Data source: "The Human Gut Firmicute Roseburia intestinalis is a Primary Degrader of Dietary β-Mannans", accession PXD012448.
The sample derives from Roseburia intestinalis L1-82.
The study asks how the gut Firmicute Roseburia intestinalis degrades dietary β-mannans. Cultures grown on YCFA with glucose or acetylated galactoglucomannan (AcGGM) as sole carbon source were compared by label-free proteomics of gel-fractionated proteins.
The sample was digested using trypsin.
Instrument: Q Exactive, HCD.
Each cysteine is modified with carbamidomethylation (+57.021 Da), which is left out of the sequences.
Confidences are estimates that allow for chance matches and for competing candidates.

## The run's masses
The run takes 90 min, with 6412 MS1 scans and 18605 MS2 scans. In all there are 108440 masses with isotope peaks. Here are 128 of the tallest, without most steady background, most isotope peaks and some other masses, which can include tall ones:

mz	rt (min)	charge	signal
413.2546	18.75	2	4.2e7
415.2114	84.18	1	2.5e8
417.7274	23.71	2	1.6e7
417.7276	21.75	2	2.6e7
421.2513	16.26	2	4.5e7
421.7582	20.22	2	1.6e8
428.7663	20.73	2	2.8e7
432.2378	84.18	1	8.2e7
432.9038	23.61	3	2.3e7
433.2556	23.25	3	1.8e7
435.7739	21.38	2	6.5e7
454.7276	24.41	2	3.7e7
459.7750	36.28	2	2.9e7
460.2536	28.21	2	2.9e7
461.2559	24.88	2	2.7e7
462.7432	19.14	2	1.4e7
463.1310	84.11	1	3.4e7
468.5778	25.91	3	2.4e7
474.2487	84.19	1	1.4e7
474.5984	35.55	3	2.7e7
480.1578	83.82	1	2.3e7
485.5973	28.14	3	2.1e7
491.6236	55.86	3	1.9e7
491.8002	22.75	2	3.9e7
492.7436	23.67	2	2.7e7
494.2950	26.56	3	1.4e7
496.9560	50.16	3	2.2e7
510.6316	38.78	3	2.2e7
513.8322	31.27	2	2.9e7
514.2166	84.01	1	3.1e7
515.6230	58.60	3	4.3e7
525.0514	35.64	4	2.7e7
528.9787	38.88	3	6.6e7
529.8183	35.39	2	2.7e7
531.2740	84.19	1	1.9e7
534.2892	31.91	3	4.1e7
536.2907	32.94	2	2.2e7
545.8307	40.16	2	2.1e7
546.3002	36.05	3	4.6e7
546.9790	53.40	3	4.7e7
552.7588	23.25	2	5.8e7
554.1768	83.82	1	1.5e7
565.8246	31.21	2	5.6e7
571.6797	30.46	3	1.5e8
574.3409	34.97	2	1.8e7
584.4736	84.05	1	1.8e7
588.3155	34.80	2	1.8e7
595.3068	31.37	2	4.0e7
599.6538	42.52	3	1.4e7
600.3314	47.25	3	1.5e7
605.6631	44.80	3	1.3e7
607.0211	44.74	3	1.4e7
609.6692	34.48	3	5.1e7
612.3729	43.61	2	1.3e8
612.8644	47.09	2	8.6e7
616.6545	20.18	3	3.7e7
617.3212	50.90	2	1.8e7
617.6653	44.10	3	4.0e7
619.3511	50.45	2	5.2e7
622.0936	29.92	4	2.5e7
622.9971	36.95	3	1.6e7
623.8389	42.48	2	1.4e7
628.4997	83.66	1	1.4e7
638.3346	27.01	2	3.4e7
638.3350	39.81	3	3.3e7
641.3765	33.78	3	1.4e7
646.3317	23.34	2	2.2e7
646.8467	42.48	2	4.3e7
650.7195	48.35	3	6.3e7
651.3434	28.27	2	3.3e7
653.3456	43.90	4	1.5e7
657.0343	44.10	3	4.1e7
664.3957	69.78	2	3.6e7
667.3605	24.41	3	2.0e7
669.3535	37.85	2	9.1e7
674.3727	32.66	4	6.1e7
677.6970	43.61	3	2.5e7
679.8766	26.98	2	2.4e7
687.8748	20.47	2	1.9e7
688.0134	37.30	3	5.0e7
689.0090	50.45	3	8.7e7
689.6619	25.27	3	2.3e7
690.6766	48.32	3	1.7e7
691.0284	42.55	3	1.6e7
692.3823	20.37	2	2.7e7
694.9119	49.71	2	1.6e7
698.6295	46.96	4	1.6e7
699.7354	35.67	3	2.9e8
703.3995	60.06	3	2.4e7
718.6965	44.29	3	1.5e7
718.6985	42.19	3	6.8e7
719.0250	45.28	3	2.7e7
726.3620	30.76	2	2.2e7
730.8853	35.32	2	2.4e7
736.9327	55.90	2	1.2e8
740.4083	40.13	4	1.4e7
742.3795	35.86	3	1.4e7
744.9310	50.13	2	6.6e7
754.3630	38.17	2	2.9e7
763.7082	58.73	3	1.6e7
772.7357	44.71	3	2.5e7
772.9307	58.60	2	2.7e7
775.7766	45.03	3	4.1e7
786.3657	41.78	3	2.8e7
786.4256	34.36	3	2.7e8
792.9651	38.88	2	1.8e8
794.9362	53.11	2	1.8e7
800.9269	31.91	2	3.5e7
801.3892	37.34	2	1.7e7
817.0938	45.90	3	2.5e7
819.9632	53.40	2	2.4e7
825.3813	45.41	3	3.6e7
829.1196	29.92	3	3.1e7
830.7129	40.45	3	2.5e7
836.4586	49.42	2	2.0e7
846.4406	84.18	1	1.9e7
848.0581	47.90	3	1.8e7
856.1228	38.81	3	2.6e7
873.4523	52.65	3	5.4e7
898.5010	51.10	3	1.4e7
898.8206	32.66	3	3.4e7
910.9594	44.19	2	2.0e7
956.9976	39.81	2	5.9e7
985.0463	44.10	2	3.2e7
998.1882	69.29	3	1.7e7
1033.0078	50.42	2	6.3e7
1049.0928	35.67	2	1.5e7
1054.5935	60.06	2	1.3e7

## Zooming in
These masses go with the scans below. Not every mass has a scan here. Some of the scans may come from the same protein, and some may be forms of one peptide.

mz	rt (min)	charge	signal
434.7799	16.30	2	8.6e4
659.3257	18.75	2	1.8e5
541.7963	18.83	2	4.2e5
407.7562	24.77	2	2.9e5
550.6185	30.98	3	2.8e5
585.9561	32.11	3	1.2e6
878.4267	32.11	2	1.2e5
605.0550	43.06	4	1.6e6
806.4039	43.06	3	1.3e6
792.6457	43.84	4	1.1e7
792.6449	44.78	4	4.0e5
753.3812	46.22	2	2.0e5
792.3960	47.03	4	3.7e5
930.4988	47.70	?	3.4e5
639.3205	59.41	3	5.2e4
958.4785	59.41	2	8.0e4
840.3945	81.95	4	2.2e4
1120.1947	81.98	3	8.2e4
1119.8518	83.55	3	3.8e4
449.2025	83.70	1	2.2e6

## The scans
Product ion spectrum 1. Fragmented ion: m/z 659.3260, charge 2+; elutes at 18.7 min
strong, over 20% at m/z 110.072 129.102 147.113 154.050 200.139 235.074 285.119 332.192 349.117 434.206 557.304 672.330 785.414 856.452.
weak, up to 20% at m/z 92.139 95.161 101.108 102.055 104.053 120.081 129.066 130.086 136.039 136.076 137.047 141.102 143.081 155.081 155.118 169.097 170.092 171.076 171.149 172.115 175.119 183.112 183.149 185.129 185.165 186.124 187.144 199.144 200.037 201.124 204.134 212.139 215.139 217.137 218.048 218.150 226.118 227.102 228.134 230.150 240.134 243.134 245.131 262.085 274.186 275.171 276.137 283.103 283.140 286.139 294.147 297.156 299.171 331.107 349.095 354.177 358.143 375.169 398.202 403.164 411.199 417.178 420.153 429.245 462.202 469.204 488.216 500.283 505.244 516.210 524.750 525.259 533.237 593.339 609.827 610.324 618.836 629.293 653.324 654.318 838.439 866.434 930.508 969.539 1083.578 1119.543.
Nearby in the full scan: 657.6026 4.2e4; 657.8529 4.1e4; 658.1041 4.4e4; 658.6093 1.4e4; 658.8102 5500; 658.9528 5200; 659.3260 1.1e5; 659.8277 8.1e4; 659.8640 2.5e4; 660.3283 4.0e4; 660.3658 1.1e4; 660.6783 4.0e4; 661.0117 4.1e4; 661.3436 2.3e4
Sequence: SM[Oxidation]NIAIDGPAGAGK
Estimated confidence: near certain, 99%
Close rivals: -
Protein: Cytidylate kinase (cmk, C7GDI1)
Assignments:
147.113	y1
204.134	y2
275.171	y3
332.192	y4
500.283	y6
557.304	y7
672.330	y8
785.414	y9
856.452	y10
969.539	y11
1083.578	y12
235.074	b2
349.117	b3
462.202	b4
533.237	b5
129.102	y1-H2O
130.086	y1-NH3
186.124	y2-H2O
654.318	y8-H2O
838.439	y10-H2O
171.076	b2-CH4SO
285.119	b3-CH4SO
331.107	b3-H2O
398.202	b4-CH4SO
516.210	b5-NH3
629.293	b6-NH3
434.206	a4
505.244	a5
129.066	internal-AG
141.102	internal-PA-CO
155.081	internal-GP
169.097	internal-PA
185.129	internal-IA
200.139	internal-NI-CO
226.118	internal-GPA
228.134	internal-NI
262.085	internal-M[Oxidation]N
283.140	internal-GPAG
286.139	internal-IDG
297.156	internal-PAGA
299.171	internal-NIA
354.177	internal-PAGAG
375.169	internal-M[Oxidation]NI
101.108	imm K
104.053	imm M

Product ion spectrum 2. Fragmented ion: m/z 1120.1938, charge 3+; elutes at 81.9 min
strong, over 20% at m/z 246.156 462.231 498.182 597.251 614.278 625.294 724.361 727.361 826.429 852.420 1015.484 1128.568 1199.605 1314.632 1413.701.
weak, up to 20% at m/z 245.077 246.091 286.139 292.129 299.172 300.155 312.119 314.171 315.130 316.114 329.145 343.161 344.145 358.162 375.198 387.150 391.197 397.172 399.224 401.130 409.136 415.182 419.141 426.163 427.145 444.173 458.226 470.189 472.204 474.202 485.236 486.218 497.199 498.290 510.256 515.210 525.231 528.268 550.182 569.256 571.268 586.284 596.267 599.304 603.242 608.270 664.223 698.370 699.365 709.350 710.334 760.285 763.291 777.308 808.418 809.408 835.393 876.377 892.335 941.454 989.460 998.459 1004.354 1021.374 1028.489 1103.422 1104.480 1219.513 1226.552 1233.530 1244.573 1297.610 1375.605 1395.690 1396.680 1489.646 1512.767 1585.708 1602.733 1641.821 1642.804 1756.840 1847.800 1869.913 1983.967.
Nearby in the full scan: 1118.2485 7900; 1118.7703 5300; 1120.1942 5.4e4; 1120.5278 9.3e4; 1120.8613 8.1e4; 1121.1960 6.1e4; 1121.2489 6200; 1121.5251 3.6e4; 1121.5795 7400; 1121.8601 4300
Sequence: QAEDAVLVDSSEMNIDEVVDAIYQVYSEAR
Estimated confidence: near certain, 99%
Close rivals: -
Protein: Cytidylate kinase (cmk, C7GDI1)
Assignments:
246.156	y2
375.198	y3
462.231	y4
625.294	y5
724.361	y6
852.420	y7
1015.484	y8
1128.568	y9
1199.605	y10
1314.632	y11
1413.701	y12
1512.767	y13
1641.821	y14
1756.840	y15
1869.913	y16
1983.967	y17
329.145	b3
444.173	b4
515.210	b5
614.278	b6
727.361	b7
826.429	b8
941.454	b9
1028.489	b10
1244.573	b12
1375.605	b13
1489.646	b14
1602.733	b15
608.270	y5-NH3
835.393	y7-NH3
998.459	y8-NH3
1297.610	y11-NH3
1395.690	y12-H2O
1396.680	y12-NH3
312.119	b3-NH3
426.163	b4-H2O
427.145	b4-NH3
497.199	b5-H2O
498.182	b5-NH3
596.267	b6-H2O
597.251	b6-NH3
709.350	b7-H2O
710.334	b7-NH3
808.418	b8-H2O
809.408	b8-NH3
1226.552	b12-H2O
1585.708	b15-NH3
586.284	a6
699.365	a7
245.077	internal-ED
246.091	internal-MN
286.139	internal-DAV
292.129	internal-YQ
300.155	internal-DAI
314.171	internal-VVD
316.114	internal-AED
343.161	internal-NID
344.145	internal-DEV
358.162	internal-IDE
387.150	internal-AEDA
391.197	internal-YQV
399.224	internal-DAVL
415.182	internal-EDAV
419.141	internal-DSSE
472.204	internal-NIDE
474.202	internal-MNID

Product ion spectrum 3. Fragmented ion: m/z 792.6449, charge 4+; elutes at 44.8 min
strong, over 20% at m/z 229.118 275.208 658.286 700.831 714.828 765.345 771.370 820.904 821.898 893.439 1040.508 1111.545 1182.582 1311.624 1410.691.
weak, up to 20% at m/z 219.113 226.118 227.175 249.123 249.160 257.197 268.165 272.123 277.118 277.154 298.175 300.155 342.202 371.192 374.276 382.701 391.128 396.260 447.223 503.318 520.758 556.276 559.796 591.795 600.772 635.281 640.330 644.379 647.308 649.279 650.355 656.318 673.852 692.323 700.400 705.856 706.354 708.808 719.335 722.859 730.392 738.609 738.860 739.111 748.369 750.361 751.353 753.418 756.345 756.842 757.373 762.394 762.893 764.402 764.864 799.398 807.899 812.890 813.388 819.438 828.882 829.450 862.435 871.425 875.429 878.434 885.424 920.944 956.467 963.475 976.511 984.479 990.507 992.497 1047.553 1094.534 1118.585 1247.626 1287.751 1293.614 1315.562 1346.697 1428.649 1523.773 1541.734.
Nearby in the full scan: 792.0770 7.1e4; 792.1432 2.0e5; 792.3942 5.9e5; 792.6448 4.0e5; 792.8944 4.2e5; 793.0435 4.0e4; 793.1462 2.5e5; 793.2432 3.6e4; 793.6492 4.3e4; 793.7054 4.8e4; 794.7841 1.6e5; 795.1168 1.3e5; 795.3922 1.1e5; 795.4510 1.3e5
Sequence: VEDRINDLQSQIDVLPSGTFFCTRNNK isolated at M+1
Estimated confidence: toss-up, 40%
Close rivals: VEDRIN[Deamidated]DLQSQIDVLPSGTFFCTRNNK (long shot, 15%)
Protein: Uncharacterized protein (RIL182_03623, A0AAQ2UGF1), if the peptide is right
Assignments under the best match:
1428.649	y12
714.828	y12++
1541.734	y13
771.370	y13++
820.904	y14++
229.118	b2
706.354	b12++

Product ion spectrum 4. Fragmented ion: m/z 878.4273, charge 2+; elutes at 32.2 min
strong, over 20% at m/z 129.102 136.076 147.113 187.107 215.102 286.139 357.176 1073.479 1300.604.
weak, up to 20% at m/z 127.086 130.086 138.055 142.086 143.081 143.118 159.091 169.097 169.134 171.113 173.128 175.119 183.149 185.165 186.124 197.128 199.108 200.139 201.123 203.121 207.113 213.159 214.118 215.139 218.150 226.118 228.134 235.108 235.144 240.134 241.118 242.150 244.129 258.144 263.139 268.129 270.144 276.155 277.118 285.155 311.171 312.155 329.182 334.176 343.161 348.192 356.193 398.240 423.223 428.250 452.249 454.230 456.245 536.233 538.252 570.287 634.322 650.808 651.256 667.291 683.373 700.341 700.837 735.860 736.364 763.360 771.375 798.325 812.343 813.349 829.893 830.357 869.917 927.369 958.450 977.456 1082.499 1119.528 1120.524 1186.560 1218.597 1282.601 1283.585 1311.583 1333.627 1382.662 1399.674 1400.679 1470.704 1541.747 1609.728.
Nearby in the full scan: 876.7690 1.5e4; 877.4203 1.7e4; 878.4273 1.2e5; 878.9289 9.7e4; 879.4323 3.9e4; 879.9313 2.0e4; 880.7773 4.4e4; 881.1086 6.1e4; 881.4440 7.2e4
Sequence: DVAAVNIDKYEDFEK
Estimated confidence: near certain, 99%
Close rivals: -
Protein: Malonyl CoA-acyl carrier protein transacylase (fabD, A0AAQ2U903)
Assignments:
147.113	y1
276.155	y2
423.223	y3
538.252	y4
667.291	y5
830.357	y6
958.450	y7
1073.479	y8
1186.560	y9
1300.604	y10
650.808	y10++
1399.674	y11
700.341	y11++
1470.704	y12
735.860	y12++
1541.747	y13
771.375	y13++
215.102	b2
286.139	b3
357.176	b4
456.245	b5
570.287	b6
683.373	b7
1218.597	b11
1333.627	b12
1609.728	b14
129.102	y1-H2O
130.086	y1-NH3
812.343	y6-H2O
1282.601	y10-H2O
1283.585	y10-NH3
268.129	b3-H2O
187.107	a2
258.144	a3
329.182	a4
428.250	a5
869.917	precursor-NH3++
143.081	internal-AA
143.118	internal-VA-CO
171.113	internal-VA
186.124	internal-VN-CO
200.139	internal-NI-CO
214.118	internal-VN
228.134	internal-NI
242.150	internal-VAA
244.129	internal-DK
277.118	internal-FE
285.155	internal-AVN
343.161	internal-NID
356.193	internal-AAVN
398.240	internal-AVNI
536.233	internal-DKYE
136.076	imm Y
700.837	y11++ M+1
736.364	y12++ M+1
1400.679	y11 M+1

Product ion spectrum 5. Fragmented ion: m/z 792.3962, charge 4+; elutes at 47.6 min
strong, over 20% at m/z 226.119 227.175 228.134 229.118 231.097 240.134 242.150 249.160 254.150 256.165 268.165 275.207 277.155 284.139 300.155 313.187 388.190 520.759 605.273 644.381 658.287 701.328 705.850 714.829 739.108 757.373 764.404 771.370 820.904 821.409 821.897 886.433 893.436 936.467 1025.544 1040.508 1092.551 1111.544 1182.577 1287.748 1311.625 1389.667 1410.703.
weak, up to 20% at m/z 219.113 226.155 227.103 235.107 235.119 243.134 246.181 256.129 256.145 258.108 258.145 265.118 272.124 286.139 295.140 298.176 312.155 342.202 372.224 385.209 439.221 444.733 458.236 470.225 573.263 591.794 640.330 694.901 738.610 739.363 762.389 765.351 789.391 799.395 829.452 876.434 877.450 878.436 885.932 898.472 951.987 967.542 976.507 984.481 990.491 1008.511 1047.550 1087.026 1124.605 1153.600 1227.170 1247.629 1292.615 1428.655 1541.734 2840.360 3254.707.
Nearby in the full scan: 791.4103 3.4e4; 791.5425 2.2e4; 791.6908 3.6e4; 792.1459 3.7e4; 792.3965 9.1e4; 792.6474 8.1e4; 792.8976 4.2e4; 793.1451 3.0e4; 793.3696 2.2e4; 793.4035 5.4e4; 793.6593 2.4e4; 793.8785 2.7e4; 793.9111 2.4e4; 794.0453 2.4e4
Sequence: VEDRINDLQSQIDVLPSGTFFCTRNNK
Estimated confidence: likely, 75%
Close rivals: -
Protein: Uncharacterized protein (RIL182_03623, A0AAQ2UGF1), if the peptide is right
Assignments:
470.225	y7++
1428.655	y12
714.829	y12++
1541.734	y13
771.370	y13++
820.904	y14++
229.118	b2
990.491	b18++
821.409	y14++ M+1

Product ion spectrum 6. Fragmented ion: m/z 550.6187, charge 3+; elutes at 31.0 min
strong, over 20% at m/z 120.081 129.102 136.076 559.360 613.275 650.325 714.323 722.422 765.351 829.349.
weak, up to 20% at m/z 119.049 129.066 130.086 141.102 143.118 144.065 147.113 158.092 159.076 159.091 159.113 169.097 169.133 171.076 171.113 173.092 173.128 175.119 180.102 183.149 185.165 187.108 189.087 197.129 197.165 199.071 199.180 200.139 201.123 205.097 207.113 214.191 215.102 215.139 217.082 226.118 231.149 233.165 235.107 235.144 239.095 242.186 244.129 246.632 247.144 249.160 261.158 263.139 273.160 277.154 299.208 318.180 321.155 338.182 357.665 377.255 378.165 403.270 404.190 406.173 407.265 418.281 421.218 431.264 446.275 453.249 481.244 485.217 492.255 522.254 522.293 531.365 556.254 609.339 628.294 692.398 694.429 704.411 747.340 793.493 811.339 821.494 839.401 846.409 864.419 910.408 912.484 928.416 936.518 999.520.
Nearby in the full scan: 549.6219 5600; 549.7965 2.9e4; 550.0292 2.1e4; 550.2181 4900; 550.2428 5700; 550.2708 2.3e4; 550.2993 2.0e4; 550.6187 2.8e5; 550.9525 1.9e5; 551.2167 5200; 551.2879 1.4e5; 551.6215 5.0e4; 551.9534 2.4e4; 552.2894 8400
Sequence: KLGFIYVDTGAM[Oxidation]YR
Estimated confidence: near certain, 99%
Close rivals: -
Protein: Cytidylate kinase (cmk, C7GDI1)
Assignments:
175.119	y1
338.182	y2
485.217	y3
556.254	y4
613.275	y5
714.323	y6
357.665	y6++
829.349	y7
928.416	y8
242.186	b2
299.208	b3
446.275	b4
559.360	b5
722.422	b6
821.494	b7
936.518	b8
158.092	y1-NH3
321.155	y2-NH3
421.218	y3-CH4SO
492.255	y4-CH4SO
650.325	y6-CH4SO
765.351	y7-CH4SO
811.339	y7-H2O
406.173	y7-H2O++
864.419	y8-CH4SO
910.408	y8-H2O
141.102	b3-H2O++
704.411	b6-H2O
214.191	a2
418.281	a4
531.365	a5
694.429	a6
793.493	a7
129.066	internal-GA
143.118	internal-LG-CO
159.076	internal-TG
171.113	internal-LG
187.108	internal-VD-CO
189.087	internal-DT-CO
199.071	internal-DT-H2O
205.097	internal-GF
215.102	internal-VD
217.082	internal-DT
233.165	internal-FI-CO
235.144	internal-YV-CO
249.160	internal-IY-CO
261.158	internal-FI
263.139	internal-YV
277.154	internal-IY
318.180	internal-LGF
378.165	internal-YVD
431.264	internal-LGFI
481.244	internal-GFIY
120.081	imm F
136.076	imm Y

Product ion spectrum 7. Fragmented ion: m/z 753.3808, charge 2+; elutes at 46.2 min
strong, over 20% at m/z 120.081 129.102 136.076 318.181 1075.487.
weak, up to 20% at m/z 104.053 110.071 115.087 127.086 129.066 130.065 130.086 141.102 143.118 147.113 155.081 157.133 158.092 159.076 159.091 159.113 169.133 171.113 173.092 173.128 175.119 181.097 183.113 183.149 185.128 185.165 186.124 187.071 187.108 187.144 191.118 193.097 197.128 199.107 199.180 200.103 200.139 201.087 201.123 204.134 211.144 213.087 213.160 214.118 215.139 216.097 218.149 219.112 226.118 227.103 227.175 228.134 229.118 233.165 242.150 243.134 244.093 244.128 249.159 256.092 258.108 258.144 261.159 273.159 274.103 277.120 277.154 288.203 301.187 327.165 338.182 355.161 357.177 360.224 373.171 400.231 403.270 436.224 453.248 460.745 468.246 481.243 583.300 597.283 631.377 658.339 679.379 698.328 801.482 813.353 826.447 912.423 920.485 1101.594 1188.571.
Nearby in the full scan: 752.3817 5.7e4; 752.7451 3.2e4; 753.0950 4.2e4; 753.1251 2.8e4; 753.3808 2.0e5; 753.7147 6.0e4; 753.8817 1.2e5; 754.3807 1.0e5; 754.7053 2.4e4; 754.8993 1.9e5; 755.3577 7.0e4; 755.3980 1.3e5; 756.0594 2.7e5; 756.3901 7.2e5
Sequence: LGFIYVDTGAMYR
Estimated confidence: near certain, 99%
Close rivals: -
Protein: Cytidylate kinase (cmk, C7GDI1)
Assignments:
175.119	y1
338.182	y2
597.283	y5
698.328	y6
813.353	y7
912.423	y8
1075.487	y9
1188.571	y10
171.113	b2
318.181	b3
158.092	y1-NH3
143.118	a2
129.066	internal-GA
159.076	internal-TG
233.165	internal-FI-CO
249.159	internal-IY-CO
261.159	internal-FI
277.154	internal-IY
481.243	internal-GFIY
104.053	imm M
120.081	imm F
136.076	imm Y
Probably co-isolated: EGSVIIEPTSGNTGIGLASIAAAK (3+), giving y1 147.113, b2 187.071, y2 218.149, b3 274.103, y4 360.224, b4 373.171, y7 631.377, y9 801.482

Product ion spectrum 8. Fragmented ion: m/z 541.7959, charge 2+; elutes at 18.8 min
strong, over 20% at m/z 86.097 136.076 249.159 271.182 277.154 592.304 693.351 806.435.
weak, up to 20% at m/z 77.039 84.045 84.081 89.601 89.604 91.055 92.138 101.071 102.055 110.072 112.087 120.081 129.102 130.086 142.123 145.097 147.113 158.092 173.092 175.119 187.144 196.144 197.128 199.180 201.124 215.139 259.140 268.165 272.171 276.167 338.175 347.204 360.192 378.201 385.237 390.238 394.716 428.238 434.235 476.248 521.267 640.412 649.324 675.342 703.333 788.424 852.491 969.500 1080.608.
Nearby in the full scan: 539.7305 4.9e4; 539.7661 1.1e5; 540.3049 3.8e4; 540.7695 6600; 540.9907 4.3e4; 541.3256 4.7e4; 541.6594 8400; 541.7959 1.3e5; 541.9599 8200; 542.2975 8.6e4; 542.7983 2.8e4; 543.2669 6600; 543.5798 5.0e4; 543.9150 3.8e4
Sequence: IYLTASSATR
Estimated confidence: near certain, 99%
Close rivals: -
Protein: Cytidylate kinase (cmk, C7GDI1)
Assignments:
175.119	y1
276.167	y2
347.204	y3
434.235	y4
521.267	y5
592.304	y6
693.351	y7
806.435	y8
969.500	y9
277.154	b2
390.238	b3
158.092	y1-NH3
675.342	y7-H2O
338.175	y7-H2O++
788.424	y8-H2O
394.716	y8-H2O++
476.248	y9-H2O++
249.159	a2
145.097	internal-TA-CO
173.092	internal-TA
187.144	internal-LT-CO
197.128	internal-LT-H2O
215.139	internal-LT
360.192	internal-YLT-H2O
378.201	internal-YLT
86.097	imm L/I
112.087	imm R-NH3
136.076	imm Y

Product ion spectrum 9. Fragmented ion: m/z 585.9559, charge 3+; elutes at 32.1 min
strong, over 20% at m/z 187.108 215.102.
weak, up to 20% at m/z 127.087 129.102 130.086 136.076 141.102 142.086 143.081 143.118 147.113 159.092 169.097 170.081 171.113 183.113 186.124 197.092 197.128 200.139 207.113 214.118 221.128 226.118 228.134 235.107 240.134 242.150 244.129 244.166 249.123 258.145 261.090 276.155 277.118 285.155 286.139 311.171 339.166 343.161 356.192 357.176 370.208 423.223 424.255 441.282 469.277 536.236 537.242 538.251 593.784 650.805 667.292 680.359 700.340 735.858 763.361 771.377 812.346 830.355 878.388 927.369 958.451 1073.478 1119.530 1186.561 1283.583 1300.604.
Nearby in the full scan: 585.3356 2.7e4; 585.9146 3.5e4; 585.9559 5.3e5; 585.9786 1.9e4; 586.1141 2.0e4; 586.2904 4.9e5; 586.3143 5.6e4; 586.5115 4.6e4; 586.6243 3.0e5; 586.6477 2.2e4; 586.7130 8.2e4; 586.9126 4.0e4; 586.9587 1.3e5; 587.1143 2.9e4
Same neutral mass as scan 4, at another charge and at about the same time. Recurring here: scan 4's y7, y8, y9, y10, y10++, y11++, y12++ and y13++.
Sequence: DVAAVNIDKYEDFEK
Estimated confidence: near certain, 99%
Close rivals: -
Protein: Malonyl CoA-acyl carrier protein transacylase (fabD, A0AAQ2U903)
Assignments:
147.113	y1
276.155	y2
423.223	y3
538.251	y4
667.292	y5
830.355	y6
958.451	y7
1073.478	y8
537.242	y8++
1186.561	y9
593.784	y9++
1300.604	y10
650.805	y10++
700.340	y11++
735.858	y12++
771.377	y13++
215.102	b2
286.139	b3
357.176	b4
129.102	y1-H2O
130.086	y1-NH3
812.346	y6-H2O
1283.583	y10-NH3
197.092	b2-H2O
339.166	b4-H2O
187.108	a2
258.145	a3
143.081	internal-AA
143.118	internal-VA-CO
171.113	internal-VA
186.124	internal-VN-CO
200.139	internal-NI-CO
214.118	internal-VN
228.134	internal-NI
242.150	internal-VAA
244.129	internal-DK
249.123	internal-FE-CO
277.118	internal-FE
285.155	internal-AVN
343.161	internal-NID
356.192	internal-AAVN
536.236	internal-DKYE
136.076	imm Y

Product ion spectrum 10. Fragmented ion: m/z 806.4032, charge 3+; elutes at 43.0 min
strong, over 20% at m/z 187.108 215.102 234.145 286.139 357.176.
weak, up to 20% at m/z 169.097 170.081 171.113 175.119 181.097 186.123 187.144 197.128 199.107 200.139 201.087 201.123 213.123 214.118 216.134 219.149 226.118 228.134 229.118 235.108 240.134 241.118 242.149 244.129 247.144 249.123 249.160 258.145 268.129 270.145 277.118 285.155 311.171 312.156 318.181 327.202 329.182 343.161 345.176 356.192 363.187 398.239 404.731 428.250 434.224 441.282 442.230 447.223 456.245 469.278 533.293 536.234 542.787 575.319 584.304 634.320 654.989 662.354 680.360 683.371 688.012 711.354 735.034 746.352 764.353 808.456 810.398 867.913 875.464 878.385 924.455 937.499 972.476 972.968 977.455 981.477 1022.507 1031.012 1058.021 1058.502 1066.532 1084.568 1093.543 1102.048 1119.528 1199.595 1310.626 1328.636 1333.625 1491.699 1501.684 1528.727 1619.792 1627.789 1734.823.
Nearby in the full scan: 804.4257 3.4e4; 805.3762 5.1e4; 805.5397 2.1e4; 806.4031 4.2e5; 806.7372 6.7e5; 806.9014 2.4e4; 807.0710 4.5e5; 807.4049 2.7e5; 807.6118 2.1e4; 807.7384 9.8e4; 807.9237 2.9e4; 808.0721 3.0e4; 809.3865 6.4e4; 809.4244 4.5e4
Against scan 9, the neutral mass is about 661.34 Da heavier. Recurring here: that scan's b2, b3 and b4. Shifted by that mass: scan 9's y1 to 808.456 (y7 here), y2 to 937.499 (y8 here), y3 to 1084.568 (y9 here), y4 to 1199.595 (y10 here), y5 to 1328.636 (y11 here).
Sequence: DVAAVNIDKYEDFEKFVAESK
Estimated confidence: near certain, 99%
Close rivals: -
Protein: Malonyl CoA-acyl carrier protein transacylase (fabD, A0AAQ2U903)
Assignments:
234.145	y2
363.187	y3
434.224	y4
533.293	y5
680.360	y6
808.456	y7
404.731	y7++
937.499	y8
1084.568	y9
542.787	y9++
1199.595	y10
1328.636	y11
1491.699	y12
746.352	y12++
1619.792	y13
810.398	y13++
1734.823	y14
867.913	y14++
924.455	y15++
981.477	y16++
1031.012	y17++
1066.532	y18++
711.354	y18+++
1102.048	y19++
735.034	y19+++
215.102	b2
286.139	b3
357.176	b4
456.245	b5
683.371	b7
1333.625	b12
216.134	y2-H2O
345.176	y3-H2O
662.354	y6-H2O
1310.626	y11-H2O
972.476	y16-H2O++
972.968	y16-NH3++
1022.507	y17-NH3++
1058.021	y18-NH3++
1093.543	y19-NH3++
268.129	b3-H2O
187.108	a2
258.145	a3
329.182	a4
428.250	a5
171.113	internal-VA
186.123	internal-VN-CO
200.139	internal-NI-CO
201.087	internal-AE
201.123	internal-ID-CO
214.118	internal-VN
219.149	internal-FV-CO
228.134	internal-NI
229.118	internal-ID
242.149	internal-VAA
244.129	internal-DK
247.144	internal-FV
249.123	internal-FE-CO
277.118	internal-FE
285.155	internal-AVN
318.181	internal-FVA
327.202	internal-VNI
343.161	internal-NID
356.192	internal-AAVN
398.239	internal-AVNI
442.230	internal-VNID
447.223	internal-FVAE
536.234	internal-DKYE

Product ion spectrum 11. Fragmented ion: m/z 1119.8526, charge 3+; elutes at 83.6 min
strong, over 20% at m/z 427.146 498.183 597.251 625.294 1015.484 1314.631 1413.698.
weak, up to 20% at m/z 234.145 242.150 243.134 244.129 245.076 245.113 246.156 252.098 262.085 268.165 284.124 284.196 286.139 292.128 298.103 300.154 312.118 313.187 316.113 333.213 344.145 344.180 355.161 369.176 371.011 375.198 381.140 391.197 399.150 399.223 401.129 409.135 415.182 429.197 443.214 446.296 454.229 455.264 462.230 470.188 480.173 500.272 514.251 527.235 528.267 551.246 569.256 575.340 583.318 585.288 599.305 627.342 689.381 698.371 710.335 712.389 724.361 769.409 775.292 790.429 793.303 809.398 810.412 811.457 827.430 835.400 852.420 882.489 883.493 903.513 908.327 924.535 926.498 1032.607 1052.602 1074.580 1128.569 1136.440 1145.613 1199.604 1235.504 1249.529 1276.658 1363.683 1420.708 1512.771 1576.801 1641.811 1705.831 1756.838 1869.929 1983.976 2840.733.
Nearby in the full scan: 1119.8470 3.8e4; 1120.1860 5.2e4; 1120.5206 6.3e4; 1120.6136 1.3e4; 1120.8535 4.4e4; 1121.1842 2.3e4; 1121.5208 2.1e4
Relative to scan 2, the neutral mass is about 1.02 Da lighter. Shared peaks include that scan's y10, y11, y12, y13, y14, y15, y16 and y17.
Sequence: [Gln->pyro-Glu]-QAEDAVLVDSSEM[Oxidation]NIDEVVDAIYQVYSEAR
Estimated confidence: near certain, 99%
Close rivals: -
Protein: Cytidylate kinase (cmk, C7GDI1)
Assignments:
246.156	y2
375.198	y3
462.230	y4
625.294	y5
724.361	y6
852.420	y7
1015.484	y8
1128.569	y9
1199.604	y10
1314.631	y11
1413.698	y12
1512.771	y13
1641.811	y14
1756.838	y15
1869.929	y16
1983.976	y17
312.118	b3
427.146	b4
498.183	b5
597.251	b6
710.335	b7
809.398	b8
835.400	y7-NH3
409.135	b4-H2O
480.173	b5-H2O
284.124	a3
399.150	a4
470.188	a5
569.256	a6
245.076	internal-ED
262.085	internal-M[Oxidation]N
284.196	internal-AVL
286.139	internal-DAV
292.128	internal-YQ
298.103	internal-AED-H2O
300.154	internal-DAI
316.113	internal-AED
344.145	internal-DEV
391.197	internal-YQV
399.223	internal-DAVL
415.182	internal-EDAV
443.214	internal-DEVV

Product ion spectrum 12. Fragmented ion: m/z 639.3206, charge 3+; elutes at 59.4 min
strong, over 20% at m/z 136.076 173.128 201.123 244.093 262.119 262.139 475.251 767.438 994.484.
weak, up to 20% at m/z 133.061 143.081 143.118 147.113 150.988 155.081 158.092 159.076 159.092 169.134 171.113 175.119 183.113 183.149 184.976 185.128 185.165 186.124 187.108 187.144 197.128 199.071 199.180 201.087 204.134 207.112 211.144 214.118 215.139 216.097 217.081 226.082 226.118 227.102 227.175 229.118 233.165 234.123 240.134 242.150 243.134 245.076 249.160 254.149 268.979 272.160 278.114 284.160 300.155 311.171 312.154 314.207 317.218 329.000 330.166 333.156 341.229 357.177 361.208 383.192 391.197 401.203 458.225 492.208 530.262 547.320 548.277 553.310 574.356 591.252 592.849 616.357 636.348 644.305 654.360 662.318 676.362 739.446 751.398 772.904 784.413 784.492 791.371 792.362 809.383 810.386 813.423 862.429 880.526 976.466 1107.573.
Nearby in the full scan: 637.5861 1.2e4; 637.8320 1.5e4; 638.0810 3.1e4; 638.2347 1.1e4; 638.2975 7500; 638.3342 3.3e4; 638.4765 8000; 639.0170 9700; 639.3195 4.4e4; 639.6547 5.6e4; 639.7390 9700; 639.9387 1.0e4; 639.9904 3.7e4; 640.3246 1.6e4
Sequence: TVEAFNFIDQLYNVDK
Estimated confidence: near certain, 99%
Close rivals: -
Protein: ABC transporter, solute-binding protein (RIL182_01477, C7GF55)
Assignments:
147.113	y1
262.139	y2
361.208	y3
475.251	y4
751.398	y6
994.484	y8
1107.573	y9
201.123	b2
330.166	b3
401.203	b4
548.277	b5
662.318	b6
809.383	b7
458.225	y4-NH3
862.429	y7-NH3
976.466	y8-H2O
183.113	b2-H2O
312.154	b3-H2O
383.192	b4-H2O
530.262	b5-H2O
644.305	b6-H2O
791.371	b7-H2O
792.362	b7-NH3
173.128	a2
186.124	internal-NV-CO
201.087	internal-EA
214.118	internal-NV
216.097	internal-DQ-CO
229.118	internal-VE
234.123	internal-FN-CO
242.150	internal-QL
244.093	internal-DQ
262.119	internal-FN
278.114	internal-YN
300.155	internal-VEA
333.156	internal-AFN
357.177	internal-IDQ
391.197	internal-LYN
492.208	internal-YNVD
136.076	imm Y
810.386	b7 M+1

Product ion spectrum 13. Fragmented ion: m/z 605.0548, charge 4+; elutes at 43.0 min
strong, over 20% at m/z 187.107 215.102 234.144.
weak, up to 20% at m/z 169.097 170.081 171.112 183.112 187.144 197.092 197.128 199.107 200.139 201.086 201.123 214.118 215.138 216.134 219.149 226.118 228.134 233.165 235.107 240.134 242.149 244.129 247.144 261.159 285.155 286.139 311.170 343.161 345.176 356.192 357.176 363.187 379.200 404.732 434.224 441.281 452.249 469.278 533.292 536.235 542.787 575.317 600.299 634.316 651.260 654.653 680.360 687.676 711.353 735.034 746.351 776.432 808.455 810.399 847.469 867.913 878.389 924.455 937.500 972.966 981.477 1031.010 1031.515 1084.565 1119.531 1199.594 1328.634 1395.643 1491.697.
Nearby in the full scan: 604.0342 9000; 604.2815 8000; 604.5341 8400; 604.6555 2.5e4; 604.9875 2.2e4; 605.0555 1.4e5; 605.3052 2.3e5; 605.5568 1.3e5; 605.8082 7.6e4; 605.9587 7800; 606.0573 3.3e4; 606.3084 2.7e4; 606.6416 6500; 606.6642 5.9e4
The same neutral mass as scan 10, at another charge and at about the same time. Shared peaks include scan 10's y12++, y13++, y14++, y15++, y16++, y17++, y18+++ and y19+++.
Sequence: DVAAVNIDKYEDFEKFVAESK
Estimated confidence: near certain, 99%
Close rivals: -
Protein: Malonyl CoA-acyl carrier protein transacylase (fabD, A0AAQ2U903)
Assignments:
234.144	y2
363.187	y3
434.224	y4
533.292	y5
680.360	y6
808.455	y7
404.732	y7++
937.500	y8
1084.565	y9
542.787	y9++
1199.594	y10
600.299	y10++
1328.634	y11
1491.697	y12
746.351	y12++
810.399	y13++
867.913	y14++
924.455	y15++
981.477	y16++
654.653	y16+++
1031.010	y17++
687.676	y17+++
711.353	y18+++
735.034	y19+++
215.102	b2
286.139	b3
357.176	b4
216.134	y2-H2O
345.176	y3-H2O
972.966	y16-NH3++
197.092	b2-H2O
187.107	a2
171.112	internal-VA
200.139	internal-NI-CO
201.086	internal-AE
214.118	internal-VN
219.149	internal-FV-CO
228.134	internal-NI
242.149	internal-VAA
244.129	internal-DK
247.144	internal-FV
285.155	internal-AVN
343.161	internal-NID
356.192	internal-AAVN
536.235	internal-DKYE
1031.515	y17++ M+1

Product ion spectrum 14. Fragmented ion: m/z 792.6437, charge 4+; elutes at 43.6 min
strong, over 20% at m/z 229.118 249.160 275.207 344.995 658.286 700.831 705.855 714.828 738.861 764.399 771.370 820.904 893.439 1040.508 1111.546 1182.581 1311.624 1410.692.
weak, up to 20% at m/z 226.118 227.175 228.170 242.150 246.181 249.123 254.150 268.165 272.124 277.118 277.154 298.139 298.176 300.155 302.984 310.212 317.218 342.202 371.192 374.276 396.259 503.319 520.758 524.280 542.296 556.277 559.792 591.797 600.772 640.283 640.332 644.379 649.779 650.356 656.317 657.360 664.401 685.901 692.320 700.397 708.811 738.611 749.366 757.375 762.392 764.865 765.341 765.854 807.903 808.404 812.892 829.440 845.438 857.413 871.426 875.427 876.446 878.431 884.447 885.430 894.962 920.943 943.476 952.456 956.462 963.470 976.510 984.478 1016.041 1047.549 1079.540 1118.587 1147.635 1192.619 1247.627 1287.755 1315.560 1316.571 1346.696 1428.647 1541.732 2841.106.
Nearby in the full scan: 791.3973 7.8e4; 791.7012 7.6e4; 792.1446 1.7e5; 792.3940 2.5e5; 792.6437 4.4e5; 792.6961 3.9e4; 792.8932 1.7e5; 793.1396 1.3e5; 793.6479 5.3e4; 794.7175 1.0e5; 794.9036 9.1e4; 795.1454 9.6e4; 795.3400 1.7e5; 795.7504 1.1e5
Sequence: VEDRIN[Deamidated]DLQSQIDVLPSGTFFCTRNNK
Estimated confidence: toss-up, 55%
Close rivals: -
Protein: Uncharacterized protein (RIL182_03623, A0AAQ2UGF1), if the peptide is right
Assignments:
1428.647	y12
714.828	y12++
1541.732	y13
771.370	y13++
820.904	y14++
229.118	b2
956.462	b8

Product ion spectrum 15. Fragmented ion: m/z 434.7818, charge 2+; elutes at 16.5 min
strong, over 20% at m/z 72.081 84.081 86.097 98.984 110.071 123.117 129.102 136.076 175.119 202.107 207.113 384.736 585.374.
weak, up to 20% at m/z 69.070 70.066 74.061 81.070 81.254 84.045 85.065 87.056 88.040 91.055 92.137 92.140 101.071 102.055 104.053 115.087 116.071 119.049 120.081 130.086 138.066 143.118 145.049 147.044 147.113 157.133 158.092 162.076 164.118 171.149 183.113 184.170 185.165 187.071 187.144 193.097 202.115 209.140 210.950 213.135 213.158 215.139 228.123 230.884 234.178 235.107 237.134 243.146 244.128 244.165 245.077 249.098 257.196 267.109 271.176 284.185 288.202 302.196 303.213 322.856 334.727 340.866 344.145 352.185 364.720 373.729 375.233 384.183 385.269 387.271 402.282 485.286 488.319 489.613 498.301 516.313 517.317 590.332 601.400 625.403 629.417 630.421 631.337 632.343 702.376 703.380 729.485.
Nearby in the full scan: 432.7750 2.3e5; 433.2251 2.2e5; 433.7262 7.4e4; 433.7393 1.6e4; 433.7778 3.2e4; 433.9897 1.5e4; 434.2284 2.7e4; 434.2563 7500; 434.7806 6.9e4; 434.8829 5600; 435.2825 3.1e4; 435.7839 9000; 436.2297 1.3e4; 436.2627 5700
Sequence: no reliable match

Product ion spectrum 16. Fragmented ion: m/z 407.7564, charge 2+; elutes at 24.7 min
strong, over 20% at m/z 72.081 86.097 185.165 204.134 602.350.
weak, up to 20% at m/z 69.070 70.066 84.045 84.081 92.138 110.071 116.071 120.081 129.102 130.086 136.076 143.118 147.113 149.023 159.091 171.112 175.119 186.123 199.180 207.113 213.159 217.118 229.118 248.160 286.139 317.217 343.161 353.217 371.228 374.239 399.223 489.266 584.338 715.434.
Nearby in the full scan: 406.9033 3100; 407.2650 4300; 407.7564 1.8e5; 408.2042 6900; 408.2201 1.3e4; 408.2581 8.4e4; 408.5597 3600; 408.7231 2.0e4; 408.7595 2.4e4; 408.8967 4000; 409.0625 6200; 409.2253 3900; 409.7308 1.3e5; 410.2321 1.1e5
Sequence: VIEVLGGK
Estimated confidence: likely, 70%
Close rivals: LVLDNLK (long shot, 5%)
Protein: Bro-N domain-containing protein (RILFYP67_03149, A0A6N3H967), if the peptide is right
Assignments under the best match:
147.113	y1
204.134	y2
374.239	y4
602.350	y6
715.434	y7
213.159	b2
129.102	y1-H2O
130.086	y1-NH3
186.123	y2-H2O
584.338	y6-H2O
185.165	a2
143.118	internal-LG-CO
171.112	internal-LG
229.118	internal-EV
399.223	internal-EVLG
72.081	imm V
84.045	imm E-H2O
84.081	imm K-NH3
86.097	imm L/I

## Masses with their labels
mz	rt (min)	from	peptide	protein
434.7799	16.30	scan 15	unknown	-
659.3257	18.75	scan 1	SM[Oxidation]NIAIDGPAGAGK	cmk
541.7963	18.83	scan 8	IYLTASSATR	cmk
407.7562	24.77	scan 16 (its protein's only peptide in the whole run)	VIEVLGGK (uncertain)	Bro-N domain-containing protein (A0A6N3H967), if the peptide is right (rests on one peptide)
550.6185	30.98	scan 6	KLGFIYVDTGAM[Oxidation]YR	cmk
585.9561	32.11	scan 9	DVAAVNIDKYEDFEK	fabD
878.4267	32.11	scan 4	DVAAVNIDKYEDFEK	fabD
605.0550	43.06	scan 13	DVAAVNIDKYEDFEKFVAESK	fabD
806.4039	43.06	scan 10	DVAAVNIDKYEDFEKFVAESK	fabD
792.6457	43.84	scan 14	VEDRIN[Deamidated]DLQSQIDVLPSGTFFCTRNNK (uncertain)	Uncharacterized protein (A0AAQ2UGF1), if the peptide is right
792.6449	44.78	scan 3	VEDRINDLQSQIDVLPSGTFFCTRNNK isolated at M+1 (only a guess)	Uncharacterized protein (A0AAQ2UGF1), if the peptide is right
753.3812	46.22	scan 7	LGFIYVDTGAMYR	cmk
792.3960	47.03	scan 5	VEDRINDLQSQIDVLPSGTFFCTRNNK (uncertain)	Uncharacterized protein (A0AAQ2UGF1), if the peptide is right
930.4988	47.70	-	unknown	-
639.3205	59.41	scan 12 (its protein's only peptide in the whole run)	TVEAFNFIDQLYNVDK	ABC transporter, solute-binding protein (C7GF55) (rests on one peptide)
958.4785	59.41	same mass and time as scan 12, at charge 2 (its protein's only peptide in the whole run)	TVEAFNFIDQLYNVDK	ABC transporter, solute-binding protein (C7GF55) (rests on one peptide)
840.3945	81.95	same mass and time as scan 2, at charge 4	QAEDAVLVDSSEMNIDEVVDAIYQVYSEAR	cmk
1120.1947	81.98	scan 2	QAEDAVLVDSSEMNIDEVVDAIYQVYSEAR	cmk
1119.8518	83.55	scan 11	[Gln->pyro-Glu]-QAEDAVLVDSSEM[Oxidation]NIDEVVDAIYQVYSEAR	cmk
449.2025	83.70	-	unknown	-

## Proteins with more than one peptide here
- Scans 1, 2, 6, 7, 8 and 11: 5 peptides of Cytidylate kinase (cmk, C7GDI1). These scans cover residues 2-15, 25-38, 142-151 and 192-221 of its 221 residues.
- Scans 4, 9, 10 and 13: 2 peptides of Malonyl CoA-acyl carrier protein transacylase (fabD, A0AAQ2U903). These scans cover residues 315-335 of its 337 residues.